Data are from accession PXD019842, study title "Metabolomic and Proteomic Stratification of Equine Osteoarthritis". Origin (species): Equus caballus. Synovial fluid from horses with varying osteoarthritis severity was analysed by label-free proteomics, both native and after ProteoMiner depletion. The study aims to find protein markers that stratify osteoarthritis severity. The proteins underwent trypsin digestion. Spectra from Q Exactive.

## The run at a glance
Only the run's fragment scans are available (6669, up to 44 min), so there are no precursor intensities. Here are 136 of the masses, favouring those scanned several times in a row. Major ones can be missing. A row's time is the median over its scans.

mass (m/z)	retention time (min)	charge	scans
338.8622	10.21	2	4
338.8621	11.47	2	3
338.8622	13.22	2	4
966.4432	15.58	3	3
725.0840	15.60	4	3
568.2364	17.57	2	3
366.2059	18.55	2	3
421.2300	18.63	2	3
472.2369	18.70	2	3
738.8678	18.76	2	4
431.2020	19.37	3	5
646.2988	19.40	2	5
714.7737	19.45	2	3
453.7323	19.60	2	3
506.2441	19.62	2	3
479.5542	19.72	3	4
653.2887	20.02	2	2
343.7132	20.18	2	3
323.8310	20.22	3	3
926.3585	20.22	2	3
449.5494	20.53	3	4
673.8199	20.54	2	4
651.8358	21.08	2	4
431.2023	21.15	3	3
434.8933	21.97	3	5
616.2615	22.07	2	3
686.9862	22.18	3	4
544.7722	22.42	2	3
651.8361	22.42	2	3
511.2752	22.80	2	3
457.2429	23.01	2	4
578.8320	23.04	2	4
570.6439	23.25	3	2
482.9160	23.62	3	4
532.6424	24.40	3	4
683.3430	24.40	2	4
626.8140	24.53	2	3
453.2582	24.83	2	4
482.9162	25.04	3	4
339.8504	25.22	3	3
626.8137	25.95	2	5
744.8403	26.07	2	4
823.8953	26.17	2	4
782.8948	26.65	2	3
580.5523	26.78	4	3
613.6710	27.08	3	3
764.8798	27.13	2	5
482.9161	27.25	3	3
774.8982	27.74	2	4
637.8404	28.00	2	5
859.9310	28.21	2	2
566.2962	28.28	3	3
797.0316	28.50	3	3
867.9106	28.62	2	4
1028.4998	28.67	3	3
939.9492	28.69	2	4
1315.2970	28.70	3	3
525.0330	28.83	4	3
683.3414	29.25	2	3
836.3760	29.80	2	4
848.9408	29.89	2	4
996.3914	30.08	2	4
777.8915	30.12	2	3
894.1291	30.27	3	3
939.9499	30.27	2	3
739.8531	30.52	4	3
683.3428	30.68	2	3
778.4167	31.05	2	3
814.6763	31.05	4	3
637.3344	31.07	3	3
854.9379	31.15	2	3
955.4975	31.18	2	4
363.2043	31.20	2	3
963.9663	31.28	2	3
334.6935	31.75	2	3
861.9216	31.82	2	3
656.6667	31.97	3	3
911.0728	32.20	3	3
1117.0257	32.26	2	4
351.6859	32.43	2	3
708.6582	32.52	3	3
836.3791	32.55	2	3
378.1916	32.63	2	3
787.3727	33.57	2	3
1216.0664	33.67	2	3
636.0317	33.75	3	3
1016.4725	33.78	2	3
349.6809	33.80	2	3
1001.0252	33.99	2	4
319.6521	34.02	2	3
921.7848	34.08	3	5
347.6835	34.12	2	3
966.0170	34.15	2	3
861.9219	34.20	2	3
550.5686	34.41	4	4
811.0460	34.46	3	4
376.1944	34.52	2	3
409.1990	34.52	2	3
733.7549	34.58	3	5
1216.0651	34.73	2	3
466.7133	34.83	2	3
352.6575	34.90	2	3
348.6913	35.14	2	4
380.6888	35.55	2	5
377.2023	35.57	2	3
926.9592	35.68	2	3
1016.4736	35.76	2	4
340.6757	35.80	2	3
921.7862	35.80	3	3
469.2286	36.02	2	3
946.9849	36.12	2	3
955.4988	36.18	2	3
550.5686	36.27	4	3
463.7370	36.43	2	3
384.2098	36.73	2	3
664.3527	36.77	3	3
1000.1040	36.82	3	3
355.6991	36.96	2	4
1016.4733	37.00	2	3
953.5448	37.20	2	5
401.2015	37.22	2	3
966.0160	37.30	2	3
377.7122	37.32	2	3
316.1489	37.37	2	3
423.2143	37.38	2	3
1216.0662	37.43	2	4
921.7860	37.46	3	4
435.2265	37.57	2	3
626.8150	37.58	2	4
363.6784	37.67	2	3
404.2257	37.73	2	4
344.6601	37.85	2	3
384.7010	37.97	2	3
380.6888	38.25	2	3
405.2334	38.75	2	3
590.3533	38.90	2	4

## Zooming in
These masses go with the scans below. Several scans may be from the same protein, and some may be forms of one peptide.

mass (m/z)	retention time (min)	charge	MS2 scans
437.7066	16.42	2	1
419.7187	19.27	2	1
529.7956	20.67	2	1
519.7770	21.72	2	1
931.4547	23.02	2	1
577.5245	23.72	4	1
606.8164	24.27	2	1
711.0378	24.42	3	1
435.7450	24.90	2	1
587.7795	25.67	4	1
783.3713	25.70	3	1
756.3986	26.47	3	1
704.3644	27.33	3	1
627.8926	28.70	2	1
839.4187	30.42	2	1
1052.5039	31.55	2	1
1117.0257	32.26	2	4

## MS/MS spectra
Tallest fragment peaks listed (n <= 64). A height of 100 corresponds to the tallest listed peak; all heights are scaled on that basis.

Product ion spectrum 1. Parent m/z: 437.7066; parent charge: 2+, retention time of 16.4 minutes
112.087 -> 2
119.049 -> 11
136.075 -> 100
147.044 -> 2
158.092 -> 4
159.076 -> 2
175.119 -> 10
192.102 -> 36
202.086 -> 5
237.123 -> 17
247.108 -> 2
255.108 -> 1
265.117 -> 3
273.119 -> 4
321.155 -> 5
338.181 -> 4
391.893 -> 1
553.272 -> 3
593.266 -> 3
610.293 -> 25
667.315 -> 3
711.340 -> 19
Identified fragments:
- immonium R-NH3, 112.087
- immonium Y, 136.075
- y1-NH3, 158.092
- int. TG, 159.076
- y1, 175.119
- a2, 237.123
- b2-H2O, 247.108
- int. TGN-H2O, 255.108
- b2, 265.117
- int. TGN, 273.119
- y2-NH3, 321.155
- y2, 338.181
- y4, 553.272
- y5-NH3, 593.266
- y5, 610.293
- y6, 711.340
Best match: YTGNTYR (confidence 99%)
From: Fibronectin (FN1, Q28377)

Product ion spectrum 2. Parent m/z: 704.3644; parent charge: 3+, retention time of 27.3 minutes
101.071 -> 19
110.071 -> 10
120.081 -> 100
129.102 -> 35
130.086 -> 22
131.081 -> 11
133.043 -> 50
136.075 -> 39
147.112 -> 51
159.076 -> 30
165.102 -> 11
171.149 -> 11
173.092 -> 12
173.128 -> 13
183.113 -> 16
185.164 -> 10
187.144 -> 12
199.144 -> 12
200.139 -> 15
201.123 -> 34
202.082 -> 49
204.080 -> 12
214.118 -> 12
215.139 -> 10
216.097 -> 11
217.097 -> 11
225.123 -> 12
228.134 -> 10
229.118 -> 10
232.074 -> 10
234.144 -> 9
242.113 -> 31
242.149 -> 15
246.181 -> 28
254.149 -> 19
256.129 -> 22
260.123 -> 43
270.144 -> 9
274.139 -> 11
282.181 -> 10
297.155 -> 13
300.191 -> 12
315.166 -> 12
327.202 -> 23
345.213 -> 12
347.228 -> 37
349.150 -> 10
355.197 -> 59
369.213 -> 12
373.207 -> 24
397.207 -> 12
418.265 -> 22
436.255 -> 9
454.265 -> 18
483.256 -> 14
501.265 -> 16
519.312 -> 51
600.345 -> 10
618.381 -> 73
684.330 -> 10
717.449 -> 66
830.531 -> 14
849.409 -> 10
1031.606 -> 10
Identified fragments:
- immonium Q, 101.071
- immonium F, 120.081
- y1-H2O, 129.102
- y1-NH3, 130.086
- a2, 131.081
- immonium C(cam), 133.043
- y1, 147.112
- b2, 159.076
- int. VV-CO, 171.149
- int. TA, 173.092
- int. TL-CO, 187.144
- int. VV, 199.144
- int. NL-CO, 200.139
- y4-NH3++, 201.123
- int. SN, 202.082
- int. C(cam)A-CO, 204.080
- int. TL, 215.139
- int. QS, 216.097
- int. NL, 228.134
- int. C(cam)A, 232.074
- b3-H2O, 242.113
- int. LQ, 242.149
- y2, 246.181
- int. TAT-H2O, 256.129
- b3, 260.123
- int. TAT, 274.139
- int. VVT-H2O, 282.181
- int. SNL-H2O, 297.155
- int. VVT, 300.191
- int. SNL, 315.166
- int. NLV, 327.202
- a4, 345.213
- y3, 347.228
- int. SNF, 349.150
- b4-H2O, 355.197
- b4, 373.207
- y4, 418.265
- b5-H2O, 483.256
- b5, 501.265
- y5, 519.312
- y6, 618.381
- b7-H2O, 684.330
- y7, 717.449
- y8, 830.531
- b8, 849.409
- y10, 1031.606
Best match: TGTLQSNFC(cam)ASNLVVTATVK (confidence 99%)
From: Procollagen C-endopeptidase enhancer (PCOLCE, F6WZ69)

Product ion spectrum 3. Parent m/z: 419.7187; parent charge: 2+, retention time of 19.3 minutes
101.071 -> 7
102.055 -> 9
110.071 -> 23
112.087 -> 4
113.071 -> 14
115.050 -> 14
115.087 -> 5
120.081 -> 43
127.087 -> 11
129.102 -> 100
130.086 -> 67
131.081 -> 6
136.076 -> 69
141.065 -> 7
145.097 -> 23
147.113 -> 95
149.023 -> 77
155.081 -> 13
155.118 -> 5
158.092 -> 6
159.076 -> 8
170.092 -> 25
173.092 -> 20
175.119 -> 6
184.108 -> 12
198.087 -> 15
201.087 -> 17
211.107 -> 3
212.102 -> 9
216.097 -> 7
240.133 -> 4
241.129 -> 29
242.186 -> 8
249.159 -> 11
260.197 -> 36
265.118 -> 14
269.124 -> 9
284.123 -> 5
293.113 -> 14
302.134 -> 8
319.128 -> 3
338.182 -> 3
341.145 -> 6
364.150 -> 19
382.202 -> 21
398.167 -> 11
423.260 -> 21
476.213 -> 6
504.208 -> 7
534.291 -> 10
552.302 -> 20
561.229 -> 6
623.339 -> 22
Identified fragments:
- immonium E, 102.055
- b2, 115.050
- y1-H2O, 129.102
- y1-NH3, 130.086
- int. GT-CO, 131.081
- immonium Y, 136.076
- int. GT-H2O, 141.065
- int. TA-CO, 145.097
- y1, 147.113
- int. TA-H2O, 155.081
- int. GT, 159.076
- int. TA, 173.092
- b3-H2O, 198.087
- int. AE, 201.087
- b3, 216.097
- y2-H2O, 242.186
- y2, 260.197
- int. EY-CO, 265.118
- b4-H2O, 269.124
- int. TAE-H2O, 284.123
- int. EY, 293.113
- int. TAE, 302.134
- int. AEY, 364.150
- y7-H2O++, 382.202
- b5-H2O, 398.167
- y3, 423.260
- y4-H2O, 534.291
- y4, 552.302
- b6-H2O, 561.229
- y5, 623.339
Best match: GGTAEYLK (confidence 99%)
From: Milk fat globule EGF and factor V/VIII domain containing (MFGE8, F7B0S3)

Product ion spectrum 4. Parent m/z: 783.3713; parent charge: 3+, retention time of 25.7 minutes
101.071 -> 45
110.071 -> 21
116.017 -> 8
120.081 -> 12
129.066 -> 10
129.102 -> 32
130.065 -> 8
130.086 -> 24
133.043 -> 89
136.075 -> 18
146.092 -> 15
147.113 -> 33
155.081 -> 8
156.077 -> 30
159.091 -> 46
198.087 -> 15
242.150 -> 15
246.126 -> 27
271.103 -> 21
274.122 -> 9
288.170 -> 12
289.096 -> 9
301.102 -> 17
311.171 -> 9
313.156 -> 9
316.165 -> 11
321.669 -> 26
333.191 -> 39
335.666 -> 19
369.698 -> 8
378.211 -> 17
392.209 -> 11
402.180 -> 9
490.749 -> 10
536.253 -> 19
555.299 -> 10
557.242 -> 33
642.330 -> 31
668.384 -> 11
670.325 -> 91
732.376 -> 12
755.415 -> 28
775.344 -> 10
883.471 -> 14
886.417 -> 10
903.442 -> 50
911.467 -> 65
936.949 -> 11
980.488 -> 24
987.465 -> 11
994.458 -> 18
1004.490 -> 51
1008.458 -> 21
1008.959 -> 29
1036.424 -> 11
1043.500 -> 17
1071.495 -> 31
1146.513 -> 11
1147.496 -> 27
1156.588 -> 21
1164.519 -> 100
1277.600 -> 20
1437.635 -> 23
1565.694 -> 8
Identified fragments:
- immonium Q, 101.071
- y1-H2O, 129.102
- y1-NH3, 130.086
- immonium C(cam), 133.043
- y1, 147.113
- immonium W, 159.091
- int. LQ, 242.150
- int. C(cam)I-CO, 246.126
- int. C(cam)I, 274.122
- int. QC(cam), 289.096
- y2-NH3, 316.165
- y2, 333.191
- b6++, 335.666
- b7++, 392.209
- int. LQC(cam), 402.180
- b9++, 536.253
- b5, 557.242
- a6, 642.330
- b6, 670.325
- y6, 732.376
- a8, 883.471
- y8-NH3, 886.417
- y8, 903.442
- b8, 911.467
- y9-NH3, 987.465
- y9, 1004.490
- b18++, 1008.458
- b18++ isotope, 1008.959
- a9, 1043.500
- b9, 1071.495
- y10-H2O, 1146.513
- y10-NH3, 1147.496
- y10, 1164.519
- y11, 1277.600
- y12, 1437.635
- y13, 1565.694
Best match: DNRGNLLQC(cam)IC(cam)TGNGRGEWK (confidence 99%)
From: Fibronectin (FN1, Q28377)

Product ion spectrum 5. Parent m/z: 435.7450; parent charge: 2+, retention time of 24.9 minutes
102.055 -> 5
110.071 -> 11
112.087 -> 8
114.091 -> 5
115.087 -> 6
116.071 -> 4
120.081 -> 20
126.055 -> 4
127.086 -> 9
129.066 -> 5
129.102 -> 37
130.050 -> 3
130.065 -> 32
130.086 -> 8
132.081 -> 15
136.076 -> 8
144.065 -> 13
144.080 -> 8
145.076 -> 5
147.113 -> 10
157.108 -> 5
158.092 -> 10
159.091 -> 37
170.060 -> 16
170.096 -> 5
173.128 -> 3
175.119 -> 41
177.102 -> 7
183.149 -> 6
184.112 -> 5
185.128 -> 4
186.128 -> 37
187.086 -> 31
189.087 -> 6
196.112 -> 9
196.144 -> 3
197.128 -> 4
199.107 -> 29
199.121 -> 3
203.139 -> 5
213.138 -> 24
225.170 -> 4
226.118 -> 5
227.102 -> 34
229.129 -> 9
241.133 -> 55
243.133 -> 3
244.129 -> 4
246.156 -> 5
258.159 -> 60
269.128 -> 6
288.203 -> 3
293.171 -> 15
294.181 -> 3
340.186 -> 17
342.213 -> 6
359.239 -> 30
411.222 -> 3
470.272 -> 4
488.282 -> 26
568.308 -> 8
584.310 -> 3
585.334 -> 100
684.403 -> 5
Identified fragments:
- immonium E, 102.055
- immonium R-NH3, 112.087
- y1-H2O, 157.108
- y1-NH3, 158.092
- immonium W, 159.091
- y1, 175.119
- y2-NH3, 229.129
- y2, 246.156
- a2, 258.159
- y5++, 293.171
- int. PEL, 340.186
- y3-NH3, 342.213
- y3, 359.239
- int. PELA, 411.222
- y4-H2O, 470.272
- y4, 488.282
- y5-NH3, 568.308
- y5, 585.334
- y6, 684.403
Best match: WVPELAR (confidence 99%)
From: Milk fat globule EGF and factor V/VIII domain containing (MFGE8, F7B0S3)

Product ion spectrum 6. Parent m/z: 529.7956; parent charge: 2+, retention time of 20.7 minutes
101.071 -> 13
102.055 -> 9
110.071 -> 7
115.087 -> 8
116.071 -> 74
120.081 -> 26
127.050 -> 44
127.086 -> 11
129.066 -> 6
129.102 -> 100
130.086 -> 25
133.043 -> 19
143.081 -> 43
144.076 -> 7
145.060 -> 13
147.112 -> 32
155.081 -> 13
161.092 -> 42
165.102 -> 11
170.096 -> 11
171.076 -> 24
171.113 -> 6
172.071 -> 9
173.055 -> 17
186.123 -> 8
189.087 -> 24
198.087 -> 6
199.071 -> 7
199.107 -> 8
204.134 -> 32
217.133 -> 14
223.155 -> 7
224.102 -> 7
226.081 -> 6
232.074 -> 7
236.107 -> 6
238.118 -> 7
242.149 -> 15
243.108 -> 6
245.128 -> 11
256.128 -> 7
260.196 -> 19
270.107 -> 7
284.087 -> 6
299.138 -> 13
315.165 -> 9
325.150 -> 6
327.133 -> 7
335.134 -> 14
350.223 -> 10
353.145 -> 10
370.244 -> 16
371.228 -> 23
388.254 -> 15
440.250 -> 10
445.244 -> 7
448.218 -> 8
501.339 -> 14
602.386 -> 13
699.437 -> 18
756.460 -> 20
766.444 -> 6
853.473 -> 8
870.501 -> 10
Identified fragments:
- immonium Q, 101.071
- y1-H2O, 129.102
- y1-NH3, 130.086
- y1, 147.112
- a2, 161.092
- b2-H2O, 171.076
- b2, 189.087
- int. GPT-H2O, 238.118
- int. GPT, 256.128
- y2, 260.196
- y6++, 350.223
- y3-H2O, 370.244
- y3-NH3, 371.228
- y3, 388.254
- int. PTIQ, 440.250
- y4, 501.339
- y5, 602.386
- y6, 699.437
- y7, 756.460
- y8-NH3, 853.473
- y8, 870.501
Best match: STNGPTIQLK (confidence 99%)
From: Osteomodulin (OMD, F6ZRQ3)

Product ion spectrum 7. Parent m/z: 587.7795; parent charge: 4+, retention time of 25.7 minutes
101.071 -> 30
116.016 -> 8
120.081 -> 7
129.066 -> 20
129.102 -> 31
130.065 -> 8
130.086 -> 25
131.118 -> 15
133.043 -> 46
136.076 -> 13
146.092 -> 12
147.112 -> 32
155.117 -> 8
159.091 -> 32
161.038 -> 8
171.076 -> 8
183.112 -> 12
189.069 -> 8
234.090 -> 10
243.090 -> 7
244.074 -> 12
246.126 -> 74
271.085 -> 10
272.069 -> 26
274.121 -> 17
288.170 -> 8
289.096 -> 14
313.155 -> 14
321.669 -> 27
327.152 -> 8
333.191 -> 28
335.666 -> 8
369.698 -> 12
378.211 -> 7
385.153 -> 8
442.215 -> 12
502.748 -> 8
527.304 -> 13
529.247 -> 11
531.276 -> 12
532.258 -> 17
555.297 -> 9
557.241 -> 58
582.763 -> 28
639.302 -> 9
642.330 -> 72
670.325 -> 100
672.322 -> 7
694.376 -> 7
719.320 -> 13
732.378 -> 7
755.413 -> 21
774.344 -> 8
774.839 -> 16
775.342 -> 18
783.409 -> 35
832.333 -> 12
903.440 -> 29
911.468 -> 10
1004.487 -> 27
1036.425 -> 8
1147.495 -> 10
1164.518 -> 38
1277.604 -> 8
The same neutral mass as scan 4, at another charge and at about the same time. Recurring here: scan 4's b8, y1, y2, y6, y8, y9, y10 and y11.
Identified fragments:
- immonium Q, 101.071
- y1-H2O, 129.102
- y1-NH3, 130.086
- immonium C(cam), 133.043
- y1, 147.112
- immonium W, 159.091
- int. C(cam)I-CO, 246.126
- int. C(cam)I, 274.121
- int. QC(cam), 289.096
- b6-NH3++, 327.152
- y2, 333.191
- b6++, 335.666
- int. NRGN, 442.215
- y9++, 502.748
- a5, 529.247
- b5, 557.241
- y10++, 582.763
- y11++, 639.302
- a6, 642.330
- b6, 670.325
- y12++, 719.320
- y6, 732.378
- a7, 755.413
- y13-H2O++, 774.344
- y13-NH3++, 774.839
- y13-NH3++ isotope, 775.342
- b7, 783.409
- y8, 903.440
- b8, 911.468
- y9, 1004.487
- y10-NH3, 1147.495
- y10, 1164.518
- y11, 1277.604
Best match: DNRGNLLQC(cam)IC(cam)TGNGRGEWK (confidence 99%)
From: Fibronectin (FN1, Q28377)

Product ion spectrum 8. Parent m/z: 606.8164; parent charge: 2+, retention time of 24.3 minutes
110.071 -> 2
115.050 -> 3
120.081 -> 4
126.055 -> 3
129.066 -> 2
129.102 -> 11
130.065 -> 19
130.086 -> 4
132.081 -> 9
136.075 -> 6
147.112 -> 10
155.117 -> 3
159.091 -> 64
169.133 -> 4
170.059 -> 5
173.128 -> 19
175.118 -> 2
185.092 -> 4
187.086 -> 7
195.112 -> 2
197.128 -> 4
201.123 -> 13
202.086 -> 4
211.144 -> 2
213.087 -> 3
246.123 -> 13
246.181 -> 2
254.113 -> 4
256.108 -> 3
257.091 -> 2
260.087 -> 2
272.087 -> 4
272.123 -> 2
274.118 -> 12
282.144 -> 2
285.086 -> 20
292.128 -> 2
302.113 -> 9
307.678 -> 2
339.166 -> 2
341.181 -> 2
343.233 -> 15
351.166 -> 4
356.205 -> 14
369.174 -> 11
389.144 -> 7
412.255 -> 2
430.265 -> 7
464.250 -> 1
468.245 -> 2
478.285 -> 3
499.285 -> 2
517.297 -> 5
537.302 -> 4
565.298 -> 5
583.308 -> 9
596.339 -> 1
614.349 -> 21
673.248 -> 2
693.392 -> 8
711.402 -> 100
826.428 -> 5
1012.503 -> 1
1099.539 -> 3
Identified fragments:
- y1-H2O, 129.102
- y1-NH3, 130.086
- y1, 147.112
- immonium W, 159.091
- int. PV-CO, 169.133
- a2, 173.128
- int. PS, 185.092
- int. PP, 195.112
- int. PV, 197.128
- b2, 201.123
- int. DP, 213.087
- int. SW-CO, 246.123
- y2, 246.181
- int. PSS-H2O, 254.113
- int. SW-H2O, 256.108
- int. PSS, 272.123
- int. SW, 274.118
- int. PPS, 282.144
- int. WD, 302.113
- y6++, 307.678
- y3, 343.233
- y7++, 356.205
- int. PPSS, 369.174
- int. SWD, 389.144
- y4-H2O, 412.255
- y4, 430.265
- int. PSSPV, 468.245
- y5-H2O, 499.285
- y5, 517.297
- int. PPSSPV, 565.298
- y6-H2O, 596.339
- y6, 614.349
- y7-H2O, 693.392
- y7, 711.402
- y8, 826.428
- y9, 1012.503
- y10, 1099.539
Best match: ISWDPPSSPVK (confidence 99%)
From: Collagen alpha-1(XIV) chain (COL14A1, A0A9L0RD15)

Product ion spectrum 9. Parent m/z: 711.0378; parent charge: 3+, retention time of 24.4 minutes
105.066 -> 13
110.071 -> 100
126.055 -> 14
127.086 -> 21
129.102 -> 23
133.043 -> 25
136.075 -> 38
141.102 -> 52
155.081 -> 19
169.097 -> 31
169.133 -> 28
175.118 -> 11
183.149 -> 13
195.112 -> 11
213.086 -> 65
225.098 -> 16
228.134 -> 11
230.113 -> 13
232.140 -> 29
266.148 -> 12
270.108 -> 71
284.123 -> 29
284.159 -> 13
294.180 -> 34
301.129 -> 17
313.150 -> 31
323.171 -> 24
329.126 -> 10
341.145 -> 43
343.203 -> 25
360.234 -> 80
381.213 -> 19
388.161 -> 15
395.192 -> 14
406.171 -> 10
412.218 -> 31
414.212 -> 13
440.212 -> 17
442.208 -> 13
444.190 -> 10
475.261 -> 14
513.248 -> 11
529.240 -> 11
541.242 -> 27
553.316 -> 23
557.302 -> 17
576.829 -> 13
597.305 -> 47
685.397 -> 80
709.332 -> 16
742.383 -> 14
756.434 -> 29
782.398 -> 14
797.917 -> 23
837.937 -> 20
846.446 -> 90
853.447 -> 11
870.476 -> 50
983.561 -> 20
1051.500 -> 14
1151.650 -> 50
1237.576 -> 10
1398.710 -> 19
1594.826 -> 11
Identified fragments:
- a2, 129.102
- immonium C(cam), 133.043
- int. APP, 266.148
- int. GPD, 270.108
- int. PDA, 284.123
- int. PVS, 284.159
- int. PPV, 294.180
- int. C(cam)PA, 329.126
- int. GPDA, 341.145
- y6++, 343.203
- y3, 360.234
- int. PPVS, 381.213
- a5, 412.218
- b5, 440.212
- int. C(cam)PAL, 442.208
- int. PVSC(cam), 444.190
- y4, 475.261
- int. PPVSC(cam), 541.242
- y6, 685.397
- y7, 756.434
- y15++, 797.917
- y16-NH3++, 837.937
- y16++, 846.446
- y8-NH3, 853.447
- y8, 870.476
- y9, 983.561
- y11, 1151.650
- y13, 1398.710
- y15, 1594.826
Best match: VGPDAPPVSC(cam)PALNAPLDGRK (confidence 99%)
From: Fibulin-7 (FBLN7, F6WD07)

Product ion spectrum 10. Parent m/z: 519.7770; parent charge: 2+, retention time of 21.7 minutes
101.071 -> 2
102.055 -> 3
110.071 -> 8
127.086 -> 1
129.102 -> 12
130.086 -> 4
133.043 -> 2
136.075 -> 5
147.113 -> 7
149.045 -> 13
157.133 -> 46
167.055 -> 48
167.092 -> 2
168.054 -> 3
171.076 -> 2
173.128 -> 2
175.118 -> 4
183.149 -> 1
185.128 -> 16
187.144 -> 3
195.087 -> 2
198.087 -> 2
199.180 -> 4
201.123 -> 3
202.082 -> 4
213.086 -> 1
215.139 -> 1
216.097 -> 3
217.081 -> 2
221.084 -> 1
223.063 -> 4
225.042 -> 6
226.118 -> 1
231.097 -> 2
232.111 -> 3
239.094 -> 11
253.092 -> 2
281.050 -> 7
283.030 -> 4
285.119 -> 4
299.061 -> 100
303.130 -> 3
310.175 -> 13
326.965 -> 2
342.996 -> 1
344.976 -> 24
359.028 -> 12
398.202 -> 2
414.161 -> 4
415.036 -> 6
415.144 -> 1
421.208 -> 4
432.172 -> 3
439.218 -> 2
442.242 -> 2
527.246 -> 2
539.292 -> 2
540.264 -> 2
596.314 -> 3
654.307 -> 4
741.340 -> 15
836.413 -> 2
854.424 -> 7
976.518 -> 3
Identified fragments:
- immonium E, 102.055
- y1-H2O, 129.102
- y1-NH3, 130.086
- immonium Y, 136.075
- y1, 147.113
- a2, 157.133
- b2, 185.128
- int. SNT-H2O, 285.119
- int. SNT, 303.130
- y2, 310.175
- y3-H2O, 421.208
- int. SNTE, 432.172
- y3, 439.218
- y4, 540.264
- y5, 654.307
- y6, 741.340
- y7-H2O, 836.413
- y7, 854.424
Best match: ALLSNTEYK (confidence 99%)
From: Collagen alpha-1(XIV) chain (COL14A1, A0A9L0RD15)

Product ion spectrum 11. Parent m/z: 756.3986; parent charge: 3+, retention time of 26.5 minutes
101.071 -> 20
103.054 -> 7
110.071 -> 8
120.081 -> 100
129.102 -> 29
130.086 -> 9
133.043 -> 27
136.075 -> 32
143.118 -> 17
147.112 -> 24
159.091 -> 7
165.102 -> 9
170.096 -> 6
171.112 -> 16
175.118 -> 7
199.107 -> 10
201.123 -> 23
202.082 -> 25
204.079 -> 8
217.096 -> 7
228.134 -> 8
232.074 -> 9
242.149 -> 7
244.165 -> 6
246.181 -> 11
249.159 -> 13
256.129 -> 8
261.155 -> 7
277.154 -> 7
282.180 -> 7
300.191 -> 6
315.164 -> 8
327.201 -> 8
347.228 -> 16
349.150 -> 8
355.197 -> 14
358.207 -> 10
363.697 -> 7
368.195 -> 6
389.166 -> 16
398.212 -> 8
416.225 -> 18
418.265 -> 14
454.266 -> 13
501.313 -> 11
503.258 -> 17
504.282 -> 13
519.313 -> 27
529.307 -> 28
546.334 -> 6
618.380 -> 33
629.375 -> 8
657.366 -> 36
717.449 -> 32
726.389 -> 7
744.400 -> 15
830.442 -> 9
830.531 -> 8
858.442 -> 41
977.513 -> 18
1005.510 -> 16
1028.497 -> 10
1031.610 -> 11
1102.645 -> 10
Against scan 2, the neutral mass is about 156.10 Da heavier. The peaks in common include scan 2's y2, y3, y4, y5, y6, y7, y8 and y10. Shifted by that mass: scan 2's b3 to 416.225 (b4 here), b4 to 529.307 (b5 here), b5 to 657.366 (b6 here), b8 to 1005.510 (b9 here).
Identified fragments:
- immonium Q, 101.071
- immonium F, 120.081
- y1-H2O, 129.102
- y1-NH3, 130.086
- immonium C(cam), 133.043
- y1, 147.112
- y4-NH3++, 201.123
- int. SN, 202.082
- int. C(cam)A-CO, 204.079
- int. NL, 228.134
- int. C(cam)A, 232.074
- int. LQ, 242.149
- y2, 246.181
- int. VVT-H2O, 282.180
- int. VVT, 300.191
- int. SNL, 315.164
- int. NLV, 327.201
- y3, 347.228
- int. SNF, 349.150
- b7-H2O++, 363.697
- b4-H2O, 398.212
- b4, 416.225
- y4, 418.265
- a5, 501.313
- b9++, 503.258
- y5, 519.313
- b5, 529.307
- y6, 618.380
- a6, 629.375
- b6, 657.366
- y7, 717.449
- b7-H2O, 726.389
- b7, 744.400
- a8, 830.442
- y8, 830.531
- b8, 858.442
- a9, 977.513
- b9, 1005.510
- y10, 1031.610
- y11, 1102.645
Best match: RTGTLQSNFC(cam)ASNLVVTATVK (confidence 99%)
From: Procollagen C-endopeptidase enhancer (PCOLCE, F6WZ69)

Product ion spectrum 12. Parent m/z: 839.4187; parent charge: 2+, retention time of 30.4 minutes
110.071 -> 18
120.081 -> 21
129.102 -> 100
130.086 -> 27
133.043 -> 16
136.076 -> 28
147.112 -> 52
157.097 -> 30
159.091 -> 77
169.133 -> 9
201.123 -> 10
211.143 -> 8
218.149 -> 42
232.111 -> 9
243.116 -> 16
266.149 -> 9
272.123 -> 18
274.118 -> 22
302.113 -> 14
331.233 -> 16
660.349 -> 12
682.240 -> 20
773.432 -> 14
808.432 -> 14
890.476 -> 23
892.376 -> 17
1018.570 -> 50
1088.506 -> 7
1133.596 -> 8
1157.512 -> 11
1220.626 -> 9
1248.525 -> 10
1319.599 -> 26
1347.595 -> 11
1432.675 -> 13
Identified fragments:
- a2, 129.102
- y1-NH3, 130.086
- immonium C(cam), 133.043
- y1, 147.112
- b2, 157.097
- immonium W, 159.091
- y2-NH3, 201.123
- int. PL, 211.143
- y2, 218.149
- b3, 272.123
- int. WS, 274.118
- int. DW, 302.113
- y3, 331.233
- b6, 682.240
- b8, 892.376
- b10, 1088.506
- y10, 1133.596
- y11, 1220.626
- b11, 1248.525
- a12, 1319.599
- b12, 1347.595
Best match: GVDWSDPLPVC(cam)VIAK and a sodium ion in place of a proton (+21.982 Da), position not fixed by the fragments (confidence 90%)
From: Complement component 4 binding protein alpha (C4BPA, A0A3Q2HVB6)

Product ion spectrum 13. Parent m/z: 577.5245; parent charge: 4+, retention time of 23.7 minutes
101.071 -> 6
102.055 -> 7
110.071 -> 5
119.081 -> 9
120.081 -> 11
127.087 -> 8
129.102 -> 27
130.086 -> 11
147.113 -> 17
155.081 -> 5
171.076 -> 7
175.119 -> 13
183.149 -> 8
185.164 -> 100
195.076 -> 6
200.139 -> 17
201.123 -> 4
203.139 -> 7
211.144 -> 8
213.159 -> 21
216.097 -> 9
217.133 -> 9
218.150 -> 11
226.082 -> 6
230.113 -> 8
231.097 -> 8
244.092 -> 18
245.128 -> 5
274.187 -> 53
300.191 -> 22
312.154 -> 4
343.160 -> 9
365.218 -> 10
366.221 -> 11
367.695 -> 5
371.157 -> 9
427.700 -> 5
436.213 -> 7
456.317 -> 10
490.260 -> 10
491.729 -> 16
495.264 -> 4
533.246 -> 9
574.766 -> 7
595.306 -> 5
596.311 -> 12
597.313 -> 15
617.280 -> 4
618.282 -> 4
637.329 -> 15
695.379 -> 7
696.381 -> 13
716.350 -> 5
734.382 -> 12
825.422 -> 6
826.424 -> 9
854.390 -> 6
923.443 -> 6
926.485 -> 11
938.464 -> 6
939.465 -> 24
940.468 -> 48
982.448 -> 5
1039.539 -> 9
Identified fragments:
- immonium Q, 101.071
- immonium E, 102.055
- immonium H, 110.071
- immonium F, 120.081
- y1, 175.119
- y2, 274.187
- y6++, 367.695
- b6++, 371.157
- b7++, 427.700
- y4, 490.260
- b8++, 491.729
- b9-H2O++, 533.246
- y5, 637.329
- y20+++, 716.350
- y6, 734.382
- b7, 854.390
- b8, 982.448
Best match: C(cam)ERHASLQTTSTGSGPFTDVR (confidence 90%)
From: Fibronectin (FN1, Q28377)

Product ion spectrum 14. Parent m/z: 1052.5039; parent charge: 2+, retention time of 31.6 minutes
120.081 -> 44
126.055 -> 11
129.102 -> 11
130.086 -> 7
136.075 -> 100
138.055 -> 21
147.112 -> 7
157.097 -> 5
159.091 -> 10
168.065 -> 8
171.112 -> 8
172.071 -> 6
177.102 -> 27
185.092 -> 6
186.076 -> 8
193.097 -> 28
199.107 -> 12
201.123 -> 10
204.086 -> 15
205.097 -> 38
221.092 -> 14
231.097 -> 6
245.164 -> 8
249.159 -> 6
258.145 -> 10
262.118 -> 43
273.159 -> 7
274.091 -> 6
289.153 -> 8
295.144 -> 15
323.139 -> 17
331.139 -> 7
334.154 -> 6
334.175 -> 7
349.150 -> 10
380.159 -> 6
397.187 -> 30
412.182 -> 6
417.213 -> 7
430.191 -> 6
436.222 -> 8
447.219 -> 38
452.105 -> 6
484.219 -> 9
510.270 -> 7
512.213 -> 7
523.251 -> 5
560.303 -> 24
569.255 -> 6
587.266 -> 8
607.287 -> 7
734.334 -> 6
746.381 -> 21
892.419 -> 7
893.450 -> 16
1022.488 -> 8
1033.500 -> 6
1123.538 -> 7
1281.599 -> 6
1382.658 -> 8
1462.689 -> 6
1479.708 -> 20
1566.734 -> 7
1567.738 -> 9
Identified fragments:
- immonium F, 120.081
- y1-H2O, 129.102
- y1-NH3, 130.086
- immonium Y, 136.075
- y1, 147.112
- int. SP-CO, 157.097
- immonium W, 159.091
- int. LG, 171.112
- int. GN, 172.071
- a2, 177.102
- int. SP, 185.092
- int. GY-CO, 193.097
- int. PT, 199.107
- int. LS, 201.123
- b2, 205.097
- int. GY, 221.092
- int. TE, 231.097
- y2-H2O, 258.145
- b3, 262.118
- int. FW, 334.154
- int. GYL, 334.175
- y4-NH3, 430.191
- y4, 447.219
- y5, 560.303
- int. PTGTTE, 587.266
- b6-H2O, 607.287
- y6, 746.381
- y7, 893.450
- y8, 1022.488
- y9, 1123.538
- y11, 1281.599
- y12, 1382.658
- y13-NH3, 1462.689
- y13, 1479.708
- y14, 1566.734
- y14 isotope, 1567.738
Best match: GFGYLSPTGTTEFWLGNEK (confidence 99%)
From: Fibrinogen gamma chain (FGG, F6W2Y1)

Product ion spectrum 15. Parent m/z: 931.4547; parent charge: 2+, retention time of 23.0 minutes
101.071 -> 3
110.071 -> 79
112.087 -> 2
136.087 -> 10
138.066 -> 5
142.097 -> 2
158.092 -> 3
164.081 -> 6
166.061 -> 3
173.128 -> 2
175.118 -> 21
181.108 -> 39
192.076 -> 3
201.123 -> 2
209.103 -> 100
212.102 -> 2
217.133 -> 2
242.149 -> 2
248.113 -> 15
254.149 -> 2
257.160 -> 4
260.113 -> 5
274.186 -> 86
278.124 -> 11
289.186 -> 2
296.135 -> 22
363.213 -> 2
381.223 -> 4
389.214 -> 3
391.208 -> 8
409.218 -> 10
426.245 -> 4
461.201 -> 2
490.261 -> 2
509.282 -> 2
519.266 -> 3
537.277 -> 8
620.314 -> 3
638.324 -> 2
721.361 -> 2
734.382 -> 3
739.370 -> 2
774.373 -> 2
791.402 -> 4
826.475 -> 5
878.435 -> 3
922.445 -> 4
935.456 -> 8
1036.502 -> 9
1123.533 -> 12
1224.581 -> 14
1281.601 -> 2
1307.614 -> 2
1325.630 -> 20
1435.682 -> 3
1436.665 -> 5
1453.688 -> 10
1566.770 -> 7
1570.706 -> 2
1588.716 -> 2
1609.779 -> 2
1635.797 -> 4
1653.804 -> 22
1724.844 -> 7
Relative to scan 13, the neutral mass is about 445.17 Da lighter. Shared peaks include scan 13's y1, y2, y4 and y6. Moved by the same mass: that scan's b7 to 409.218 (b4 here), b8 to 537.277 (b5 here).
Identified fragments:
- immonium Q, 101.071
- immonium H, 110.071
- immonium R-NH3, 112.087
- y1-NH3, 158.092
- int. SL-CO, 173.128
- y1, 175.118
- a2, 181.108
- int. SL, 201.123
- b2, 209.103
- int. LQ, 242.149
- y2-NH3, 257.160
- y2, 274.186
- b3-H2O, 278.124
- b3, 296.135
- a4, 381.223
- y3, 389.214
- b4-H2O, 391.208
- b4, 409.218
- int. PFTD, 461.201
- y4, 490.261
- a5, 509.282
- b5-H2O, 519.266
- b5, 537.277
- b6-H2O, 620.314
- b6, 638.324
- b7-H2O, 721.361
- y6, 734.382
- b7, 739.370
- y7-NH3, 774.373
- y7, 791.402
- y8, 878.435
- precursor-H2O++, 922.445
- y9, 935.456
- y10, 1036.502
- y11, 1123.533
- y12, 1224.581
- y13-H2O, 1307.614
- y13, 1325.630
- y14-H2O, 1435.682
- y14-NH3, 1436.665
- y14, 1453.688
- y15, 1566.770
- b16-H2O, 1570.706
- b16, 1588.716
- y16-H2O, 1635.797
- y16, 1653.804
- y17, 1724.844
Best match: HASLQTTSTGSGPFTDVR (confidence 99%)
From: Fibronectin (FN1, Q28377)

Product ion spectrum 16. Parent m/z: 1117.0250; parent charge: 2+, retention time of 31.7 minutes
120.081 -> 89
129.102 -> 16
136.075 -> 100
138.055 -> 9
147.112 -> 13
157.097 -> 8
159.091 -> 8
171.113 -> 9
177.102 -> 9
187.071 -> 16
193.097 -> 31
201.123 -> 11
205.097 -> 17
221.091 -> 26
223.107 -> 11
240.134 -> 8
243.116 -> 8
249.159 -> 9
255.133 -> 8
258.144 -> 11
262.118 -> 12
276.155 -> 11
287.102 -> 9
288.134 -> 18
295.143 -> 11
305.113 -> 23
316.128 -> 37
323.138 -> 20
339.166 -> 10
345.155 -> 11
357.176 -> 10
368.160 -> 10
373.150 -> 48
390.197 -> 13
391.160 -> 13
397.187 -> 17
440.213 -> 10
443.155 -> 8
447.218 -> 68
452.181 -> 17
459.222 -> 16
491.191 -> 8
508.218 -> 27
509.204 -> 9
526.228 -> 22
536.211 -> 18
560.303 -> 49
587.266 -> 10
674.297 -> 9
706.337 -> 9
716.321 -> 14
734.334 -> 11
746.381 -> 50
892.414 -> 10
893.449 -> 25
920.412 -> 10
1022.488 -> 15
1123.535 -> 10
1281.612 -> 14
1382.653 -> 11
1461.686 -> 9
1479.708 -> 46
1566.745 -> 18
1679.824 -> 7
Against scan 14, the neutral mass is about 129.04 Da heavier. Shared peaks include scan 14's y6, y7, y8, y9, y11, y12, y13 and y14. Shifted by that mass: scan 14's b3 to 391.160 (b4 here).
Identified fragments:
- immonium F, 120.081
- y1-H2O, 129.102
- immonium Y, 136.075
- y1, 147.112
- immonium W, 159.091
- int. LG, 171.113
- int. GF-CO, 177.102
- b2, 187.071
- int. GY-CO, 193.097
- int. LS, 201.123
- int. GF, 205.097
- int. GY, 221.091
- y2-H2O, 258.144
- int. GFG, 262.118
- y2, 276.155
- b3-H2O, 316.128
- int. PTGT, 357.176
- int. FGY, 368.160
- b4-H2O, 373.150
- y3, 390.197
- b4, 391.160
- y4, 447.218
- b5-H2O, 536.211
- y5, 560.303
- int. PTGTTE, 587.266
- y6, 746.381
- y7, 893.449
- y8, 1022.488
- y9, 1123.535
- y11, 1281.612
- y12, 1382.653
- y13-H2O, 1461.686
- y13, 1479.708
- y14, 1566.745
- y15, 1679.824
Best match: EGFGYLSPTGTTEFWLGNEK (confidence 99%)
From: Fibrinogen gamma chain (FGG, F6W2Y1)

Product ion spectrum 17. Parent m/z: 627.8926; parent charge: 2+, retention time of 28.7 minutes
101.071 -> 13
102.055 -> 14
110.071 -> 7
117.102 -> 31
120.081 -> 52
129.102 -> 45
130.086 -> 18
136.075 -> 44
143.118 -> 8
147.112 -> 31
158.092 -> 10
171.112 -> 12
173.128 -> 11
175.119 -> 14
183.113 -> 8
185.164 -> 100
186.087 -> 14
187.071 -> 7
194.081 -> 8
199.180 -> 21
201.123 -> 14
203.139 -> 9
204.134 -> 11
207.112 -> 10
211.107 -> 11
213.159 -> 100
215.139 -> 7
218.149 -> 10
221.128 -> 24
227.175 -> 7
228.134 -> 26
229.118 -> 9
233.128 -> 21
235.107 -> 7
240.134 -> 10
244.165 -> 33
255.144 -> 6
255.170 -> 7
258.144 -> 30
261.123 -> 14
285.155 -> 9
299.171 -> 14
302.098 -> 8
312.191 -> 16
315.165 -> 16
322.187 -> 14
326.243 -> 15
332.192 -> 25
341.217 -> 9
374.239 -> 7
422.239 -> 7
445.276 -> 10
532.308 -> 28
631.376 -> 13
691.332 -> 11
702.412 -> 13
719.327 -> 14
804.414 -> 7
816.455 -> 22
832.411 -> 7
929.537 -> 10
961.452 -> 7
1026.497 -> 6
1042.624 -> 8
Identified fragments:
- y1-H2O, 129.102
- y1-NH3, 130.086
- y1, 147.112
- a2, 185.164
- y2-NH3, 201.123
- b2, 213.159
- y2, 218.149
- int. AVS-H2O, 240.134
- int. AVS, 258.144
- int. NAV, 285.155
- int. LNA, 299.171
- y3-NH3, 315.165
- b3, 326.243
- y3, 332.192
- int. LLN, 341.217
- y4, 445.276
- y5, 532.308
- y6, 631.376
- y7, 702.412
- y8, 816.455
- y9, 929.537
- y10, 1042.624
Best match: LVLLNAVSLNAK (confidence 99%)
From: Serpin family G member 1 (SERPING1, F7CZW9)

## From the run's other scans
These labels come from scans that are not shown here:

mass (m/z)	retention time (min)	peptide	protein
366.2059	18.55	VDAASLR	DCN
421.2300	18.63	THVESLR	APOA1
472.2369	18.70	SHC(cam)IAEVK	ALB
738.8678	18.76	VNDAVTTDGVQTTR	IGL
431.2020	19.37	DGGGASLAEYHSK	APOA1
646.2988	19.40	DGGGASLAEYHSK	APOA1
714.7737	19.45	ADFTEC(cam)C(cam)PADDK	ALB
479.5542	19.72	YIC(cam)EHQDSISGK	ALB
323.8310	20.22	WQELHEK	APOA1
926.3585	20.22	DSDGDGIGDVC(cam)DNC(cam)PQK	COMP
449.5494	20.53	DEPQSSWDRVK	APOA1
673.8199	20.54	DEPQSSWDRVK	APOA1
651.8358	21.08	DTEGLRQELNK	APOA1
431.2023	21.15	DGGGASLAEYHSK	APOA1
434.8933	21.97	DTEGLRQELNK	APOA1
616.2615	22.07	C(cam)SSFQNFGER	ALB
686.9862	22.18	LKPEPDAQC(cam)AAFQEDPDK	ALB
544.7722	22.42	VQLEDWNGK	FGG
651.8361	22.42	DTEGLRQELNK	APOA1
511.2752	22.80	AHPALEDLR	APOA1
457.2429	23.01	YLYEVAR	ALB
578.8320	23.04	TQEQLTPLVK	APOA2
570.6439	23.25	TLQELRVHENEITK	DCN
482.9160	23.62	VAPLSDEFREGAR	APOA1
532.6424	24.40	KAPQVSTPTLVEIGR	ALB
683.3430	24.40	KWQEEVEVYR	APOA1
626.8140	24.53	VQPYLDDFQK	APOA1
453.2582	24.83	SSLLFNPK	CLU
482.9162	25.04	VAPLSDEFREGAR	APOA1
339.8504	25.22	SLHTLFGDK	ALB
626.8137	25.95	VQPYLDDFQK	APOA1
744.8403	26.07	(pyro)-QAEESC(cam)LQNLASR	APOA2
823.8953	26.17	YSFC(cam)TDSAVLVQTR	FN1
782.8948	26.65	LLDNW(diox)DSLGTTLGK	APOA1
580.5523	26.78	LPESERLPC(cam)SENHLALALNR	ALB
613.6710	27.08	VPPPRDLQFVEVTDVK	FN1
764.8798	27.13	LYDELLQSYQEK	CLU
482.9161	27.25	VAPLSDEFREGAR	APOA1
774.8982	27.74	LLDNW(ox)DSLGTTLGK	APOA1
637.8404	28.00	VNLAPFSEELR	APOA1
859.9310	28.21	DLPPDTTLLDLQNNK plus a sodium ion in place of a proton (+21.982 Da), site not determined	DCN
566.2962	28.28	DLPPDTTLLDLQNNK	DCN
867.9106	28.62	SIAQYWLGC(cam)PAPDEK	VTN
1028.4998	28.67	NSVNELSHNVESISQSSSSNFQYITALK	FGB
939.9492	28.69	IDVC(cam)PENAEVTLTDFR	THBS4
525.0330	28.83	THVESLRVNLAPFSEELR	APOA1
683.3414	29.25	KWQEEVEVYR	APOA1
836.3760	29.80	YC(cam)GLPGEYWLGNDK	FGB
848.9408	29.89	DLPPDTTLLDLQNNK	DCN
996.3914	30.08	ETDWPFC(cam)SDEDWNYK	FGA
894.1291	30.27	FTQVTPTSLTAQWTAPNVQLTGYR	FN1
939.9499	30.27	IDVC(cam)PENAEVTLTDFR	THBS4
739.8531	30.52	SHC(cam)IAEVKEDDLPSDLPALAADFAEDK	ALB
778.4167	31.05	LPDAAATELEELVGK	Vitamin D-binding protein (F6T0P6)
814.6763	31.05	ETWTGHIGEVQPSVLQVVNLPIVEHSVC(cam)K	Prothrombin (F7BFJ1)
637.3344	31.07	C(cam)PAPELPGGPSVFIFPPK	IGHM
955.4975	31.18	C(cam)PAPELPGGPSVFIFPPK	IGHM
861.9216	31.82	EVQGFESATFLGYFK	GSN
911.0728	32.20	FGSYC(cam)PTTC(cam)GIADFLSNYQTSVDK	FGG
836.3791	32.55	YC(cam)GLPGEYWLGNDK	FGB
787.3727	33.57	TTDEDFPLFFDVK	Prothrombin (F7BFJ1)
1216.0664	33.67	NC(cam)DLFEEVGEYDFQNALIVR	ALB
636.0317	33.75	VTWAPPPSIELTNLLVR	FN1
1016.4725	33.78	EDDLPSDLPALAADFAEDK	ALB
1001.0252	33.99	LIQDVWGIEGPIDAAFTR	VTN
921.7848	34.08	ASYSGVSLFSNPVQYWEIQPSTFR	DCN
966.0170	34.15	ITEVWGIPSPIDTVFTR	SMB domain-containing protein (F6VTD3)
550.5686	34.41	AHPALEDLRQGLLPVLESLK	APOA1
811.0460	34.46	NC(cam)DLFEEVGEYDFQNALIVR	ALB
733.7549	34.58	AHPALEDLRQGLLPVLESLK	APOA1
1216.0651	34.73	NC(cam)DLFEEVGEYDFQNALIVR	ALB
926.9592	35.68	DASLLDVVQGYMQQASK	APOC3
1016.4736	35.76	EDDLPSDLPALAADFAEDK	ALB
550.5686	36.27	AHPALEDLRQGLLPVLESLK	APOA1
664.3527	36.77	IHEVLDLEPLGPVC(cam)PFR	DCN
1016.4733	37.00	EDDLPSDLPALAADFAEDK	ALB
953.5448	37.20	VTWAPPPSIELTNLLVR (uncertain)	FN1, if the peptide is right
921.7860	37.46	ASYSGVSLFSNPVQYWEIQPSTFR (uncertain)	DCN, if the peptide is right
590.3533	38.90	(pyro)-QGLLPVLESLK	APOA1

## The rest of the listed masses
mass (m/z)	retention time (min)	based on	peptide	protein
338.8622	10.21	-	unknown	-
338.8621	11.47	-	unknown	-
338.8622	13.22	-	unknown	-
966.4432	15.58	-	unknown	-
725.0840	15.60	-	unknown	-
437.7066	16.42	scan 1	YTGNTYR	FN1
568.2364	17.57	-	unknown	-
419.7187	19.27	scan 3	GGTAEYLK	MFGE8
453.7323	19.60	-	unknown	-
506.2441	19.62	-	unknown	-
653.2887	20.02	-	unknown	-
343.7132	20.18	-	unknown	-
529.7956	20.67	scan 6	STNGPTIQLK	OMD
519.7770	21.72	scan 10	ALLSNTEYK	COL14A1
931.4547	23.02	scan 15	HASLQTTSTGSGPFTDVR	FN1
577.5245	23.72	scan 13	C(cam)ERHASLQTTSTGSGPFTDVR	FN1
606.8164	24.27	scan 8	ISWDPPSSPVK	COL14A1
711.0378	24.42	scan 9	VGPDAPPVSC(cam)PALNAPLDGRK	FBLN7
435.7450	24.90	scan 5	WVPELAR	MFGE8
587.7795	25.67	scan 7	DNRGNLLQC(cam)IC(cam)TGNGRGEWK	FN1
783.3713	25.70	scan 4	DNRGNLLQC(cam)IC(cam)TGNGRGEWK	FN1
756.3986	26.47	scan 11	RTGTLQSNFC(cam)ASNLVVTATVK	PCOLCE
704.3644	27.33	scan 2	TGTLQSNFC(cam)ASNLVVTATVK	PCOLCE
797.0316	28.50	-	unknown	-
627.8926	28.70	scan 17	LVLLNAVSLNAK	SERPING1
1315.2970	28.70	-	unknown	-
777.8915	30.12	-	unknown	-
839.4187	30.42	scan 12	GVDWSDPLPVC(cam)VIAK, carrying a sodium ion in place of a proton (+21.982 Da) at an undetermined site	C4BPA
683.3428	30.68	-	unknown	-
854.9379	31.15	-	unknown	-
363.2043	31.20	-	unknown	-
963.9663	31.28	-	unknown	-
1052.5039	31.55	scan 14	GFGYLSPTGTTEFWLGNEK	FGG
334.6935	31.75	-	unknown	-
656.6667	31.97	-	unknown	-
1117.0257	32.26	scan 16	EGFGYLSPTGTTEFWLGNEK	FGG
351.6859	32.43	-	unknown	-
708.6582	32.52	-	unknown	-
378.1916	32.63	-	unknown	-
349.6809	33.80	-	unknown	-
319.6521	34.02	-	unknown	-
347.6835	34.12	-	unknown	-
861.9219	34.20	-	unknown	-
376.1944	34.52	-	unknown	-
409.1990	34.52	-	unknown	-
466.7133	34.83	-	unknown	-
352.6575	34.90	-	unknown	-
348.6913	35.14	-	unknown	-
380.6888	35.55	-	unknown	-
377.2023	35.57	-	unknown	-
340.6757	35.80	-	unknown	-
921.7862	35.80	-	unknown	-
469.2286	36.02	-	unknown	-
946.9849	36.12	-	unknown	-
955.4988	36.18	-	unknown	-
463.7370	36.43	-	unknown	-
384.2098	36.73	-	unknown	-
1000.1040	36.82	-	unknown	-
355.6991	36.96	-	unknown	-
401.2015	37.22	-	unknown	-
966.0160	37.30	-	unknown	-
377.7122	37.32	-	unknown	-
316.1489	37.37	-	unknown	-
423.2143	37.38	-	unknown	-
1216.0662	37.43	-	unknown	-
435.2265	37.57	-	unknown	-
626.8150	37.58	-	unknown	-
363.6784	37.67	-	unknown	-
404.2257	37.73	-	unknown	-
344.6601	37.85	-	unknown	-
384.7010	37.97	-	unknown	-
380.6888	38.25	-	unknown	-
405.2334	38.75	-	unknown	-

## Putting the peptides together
- Scans 1, 4, 7, 13 and 15: 4 peptides of Fibronectin (FN1, Q28377). These scans cover residues 101-107 and 250-290 of its 2477 residues.
- Scans 2 and 11: 2 peptides of Procollagen C-endopeptidase enhancer (PCOLCE, F6WZ69). These scans cover residues 381-401 of its 495 residues.
- Scans 3 and 5: 2 peptides of Milk fat globule EGF and factor V/VIII domain containing (MFGE8, F7B0S3). These scans cover residues 215-221 and 263-270 of its 503 residues.
- Scans 8 and 10: 2 peptides of Collagen alpha-1(XIV) chain (COL14A1, A0A9L0RD15). These scans cover residues 797-805 and 847-857 of its 1796 residues.
- Scans 14 and 16: 2 peptides of Fibrinogen gamma chain (FGG, F6W2Y1). These scans cover residues 246-265 of its 444 residues.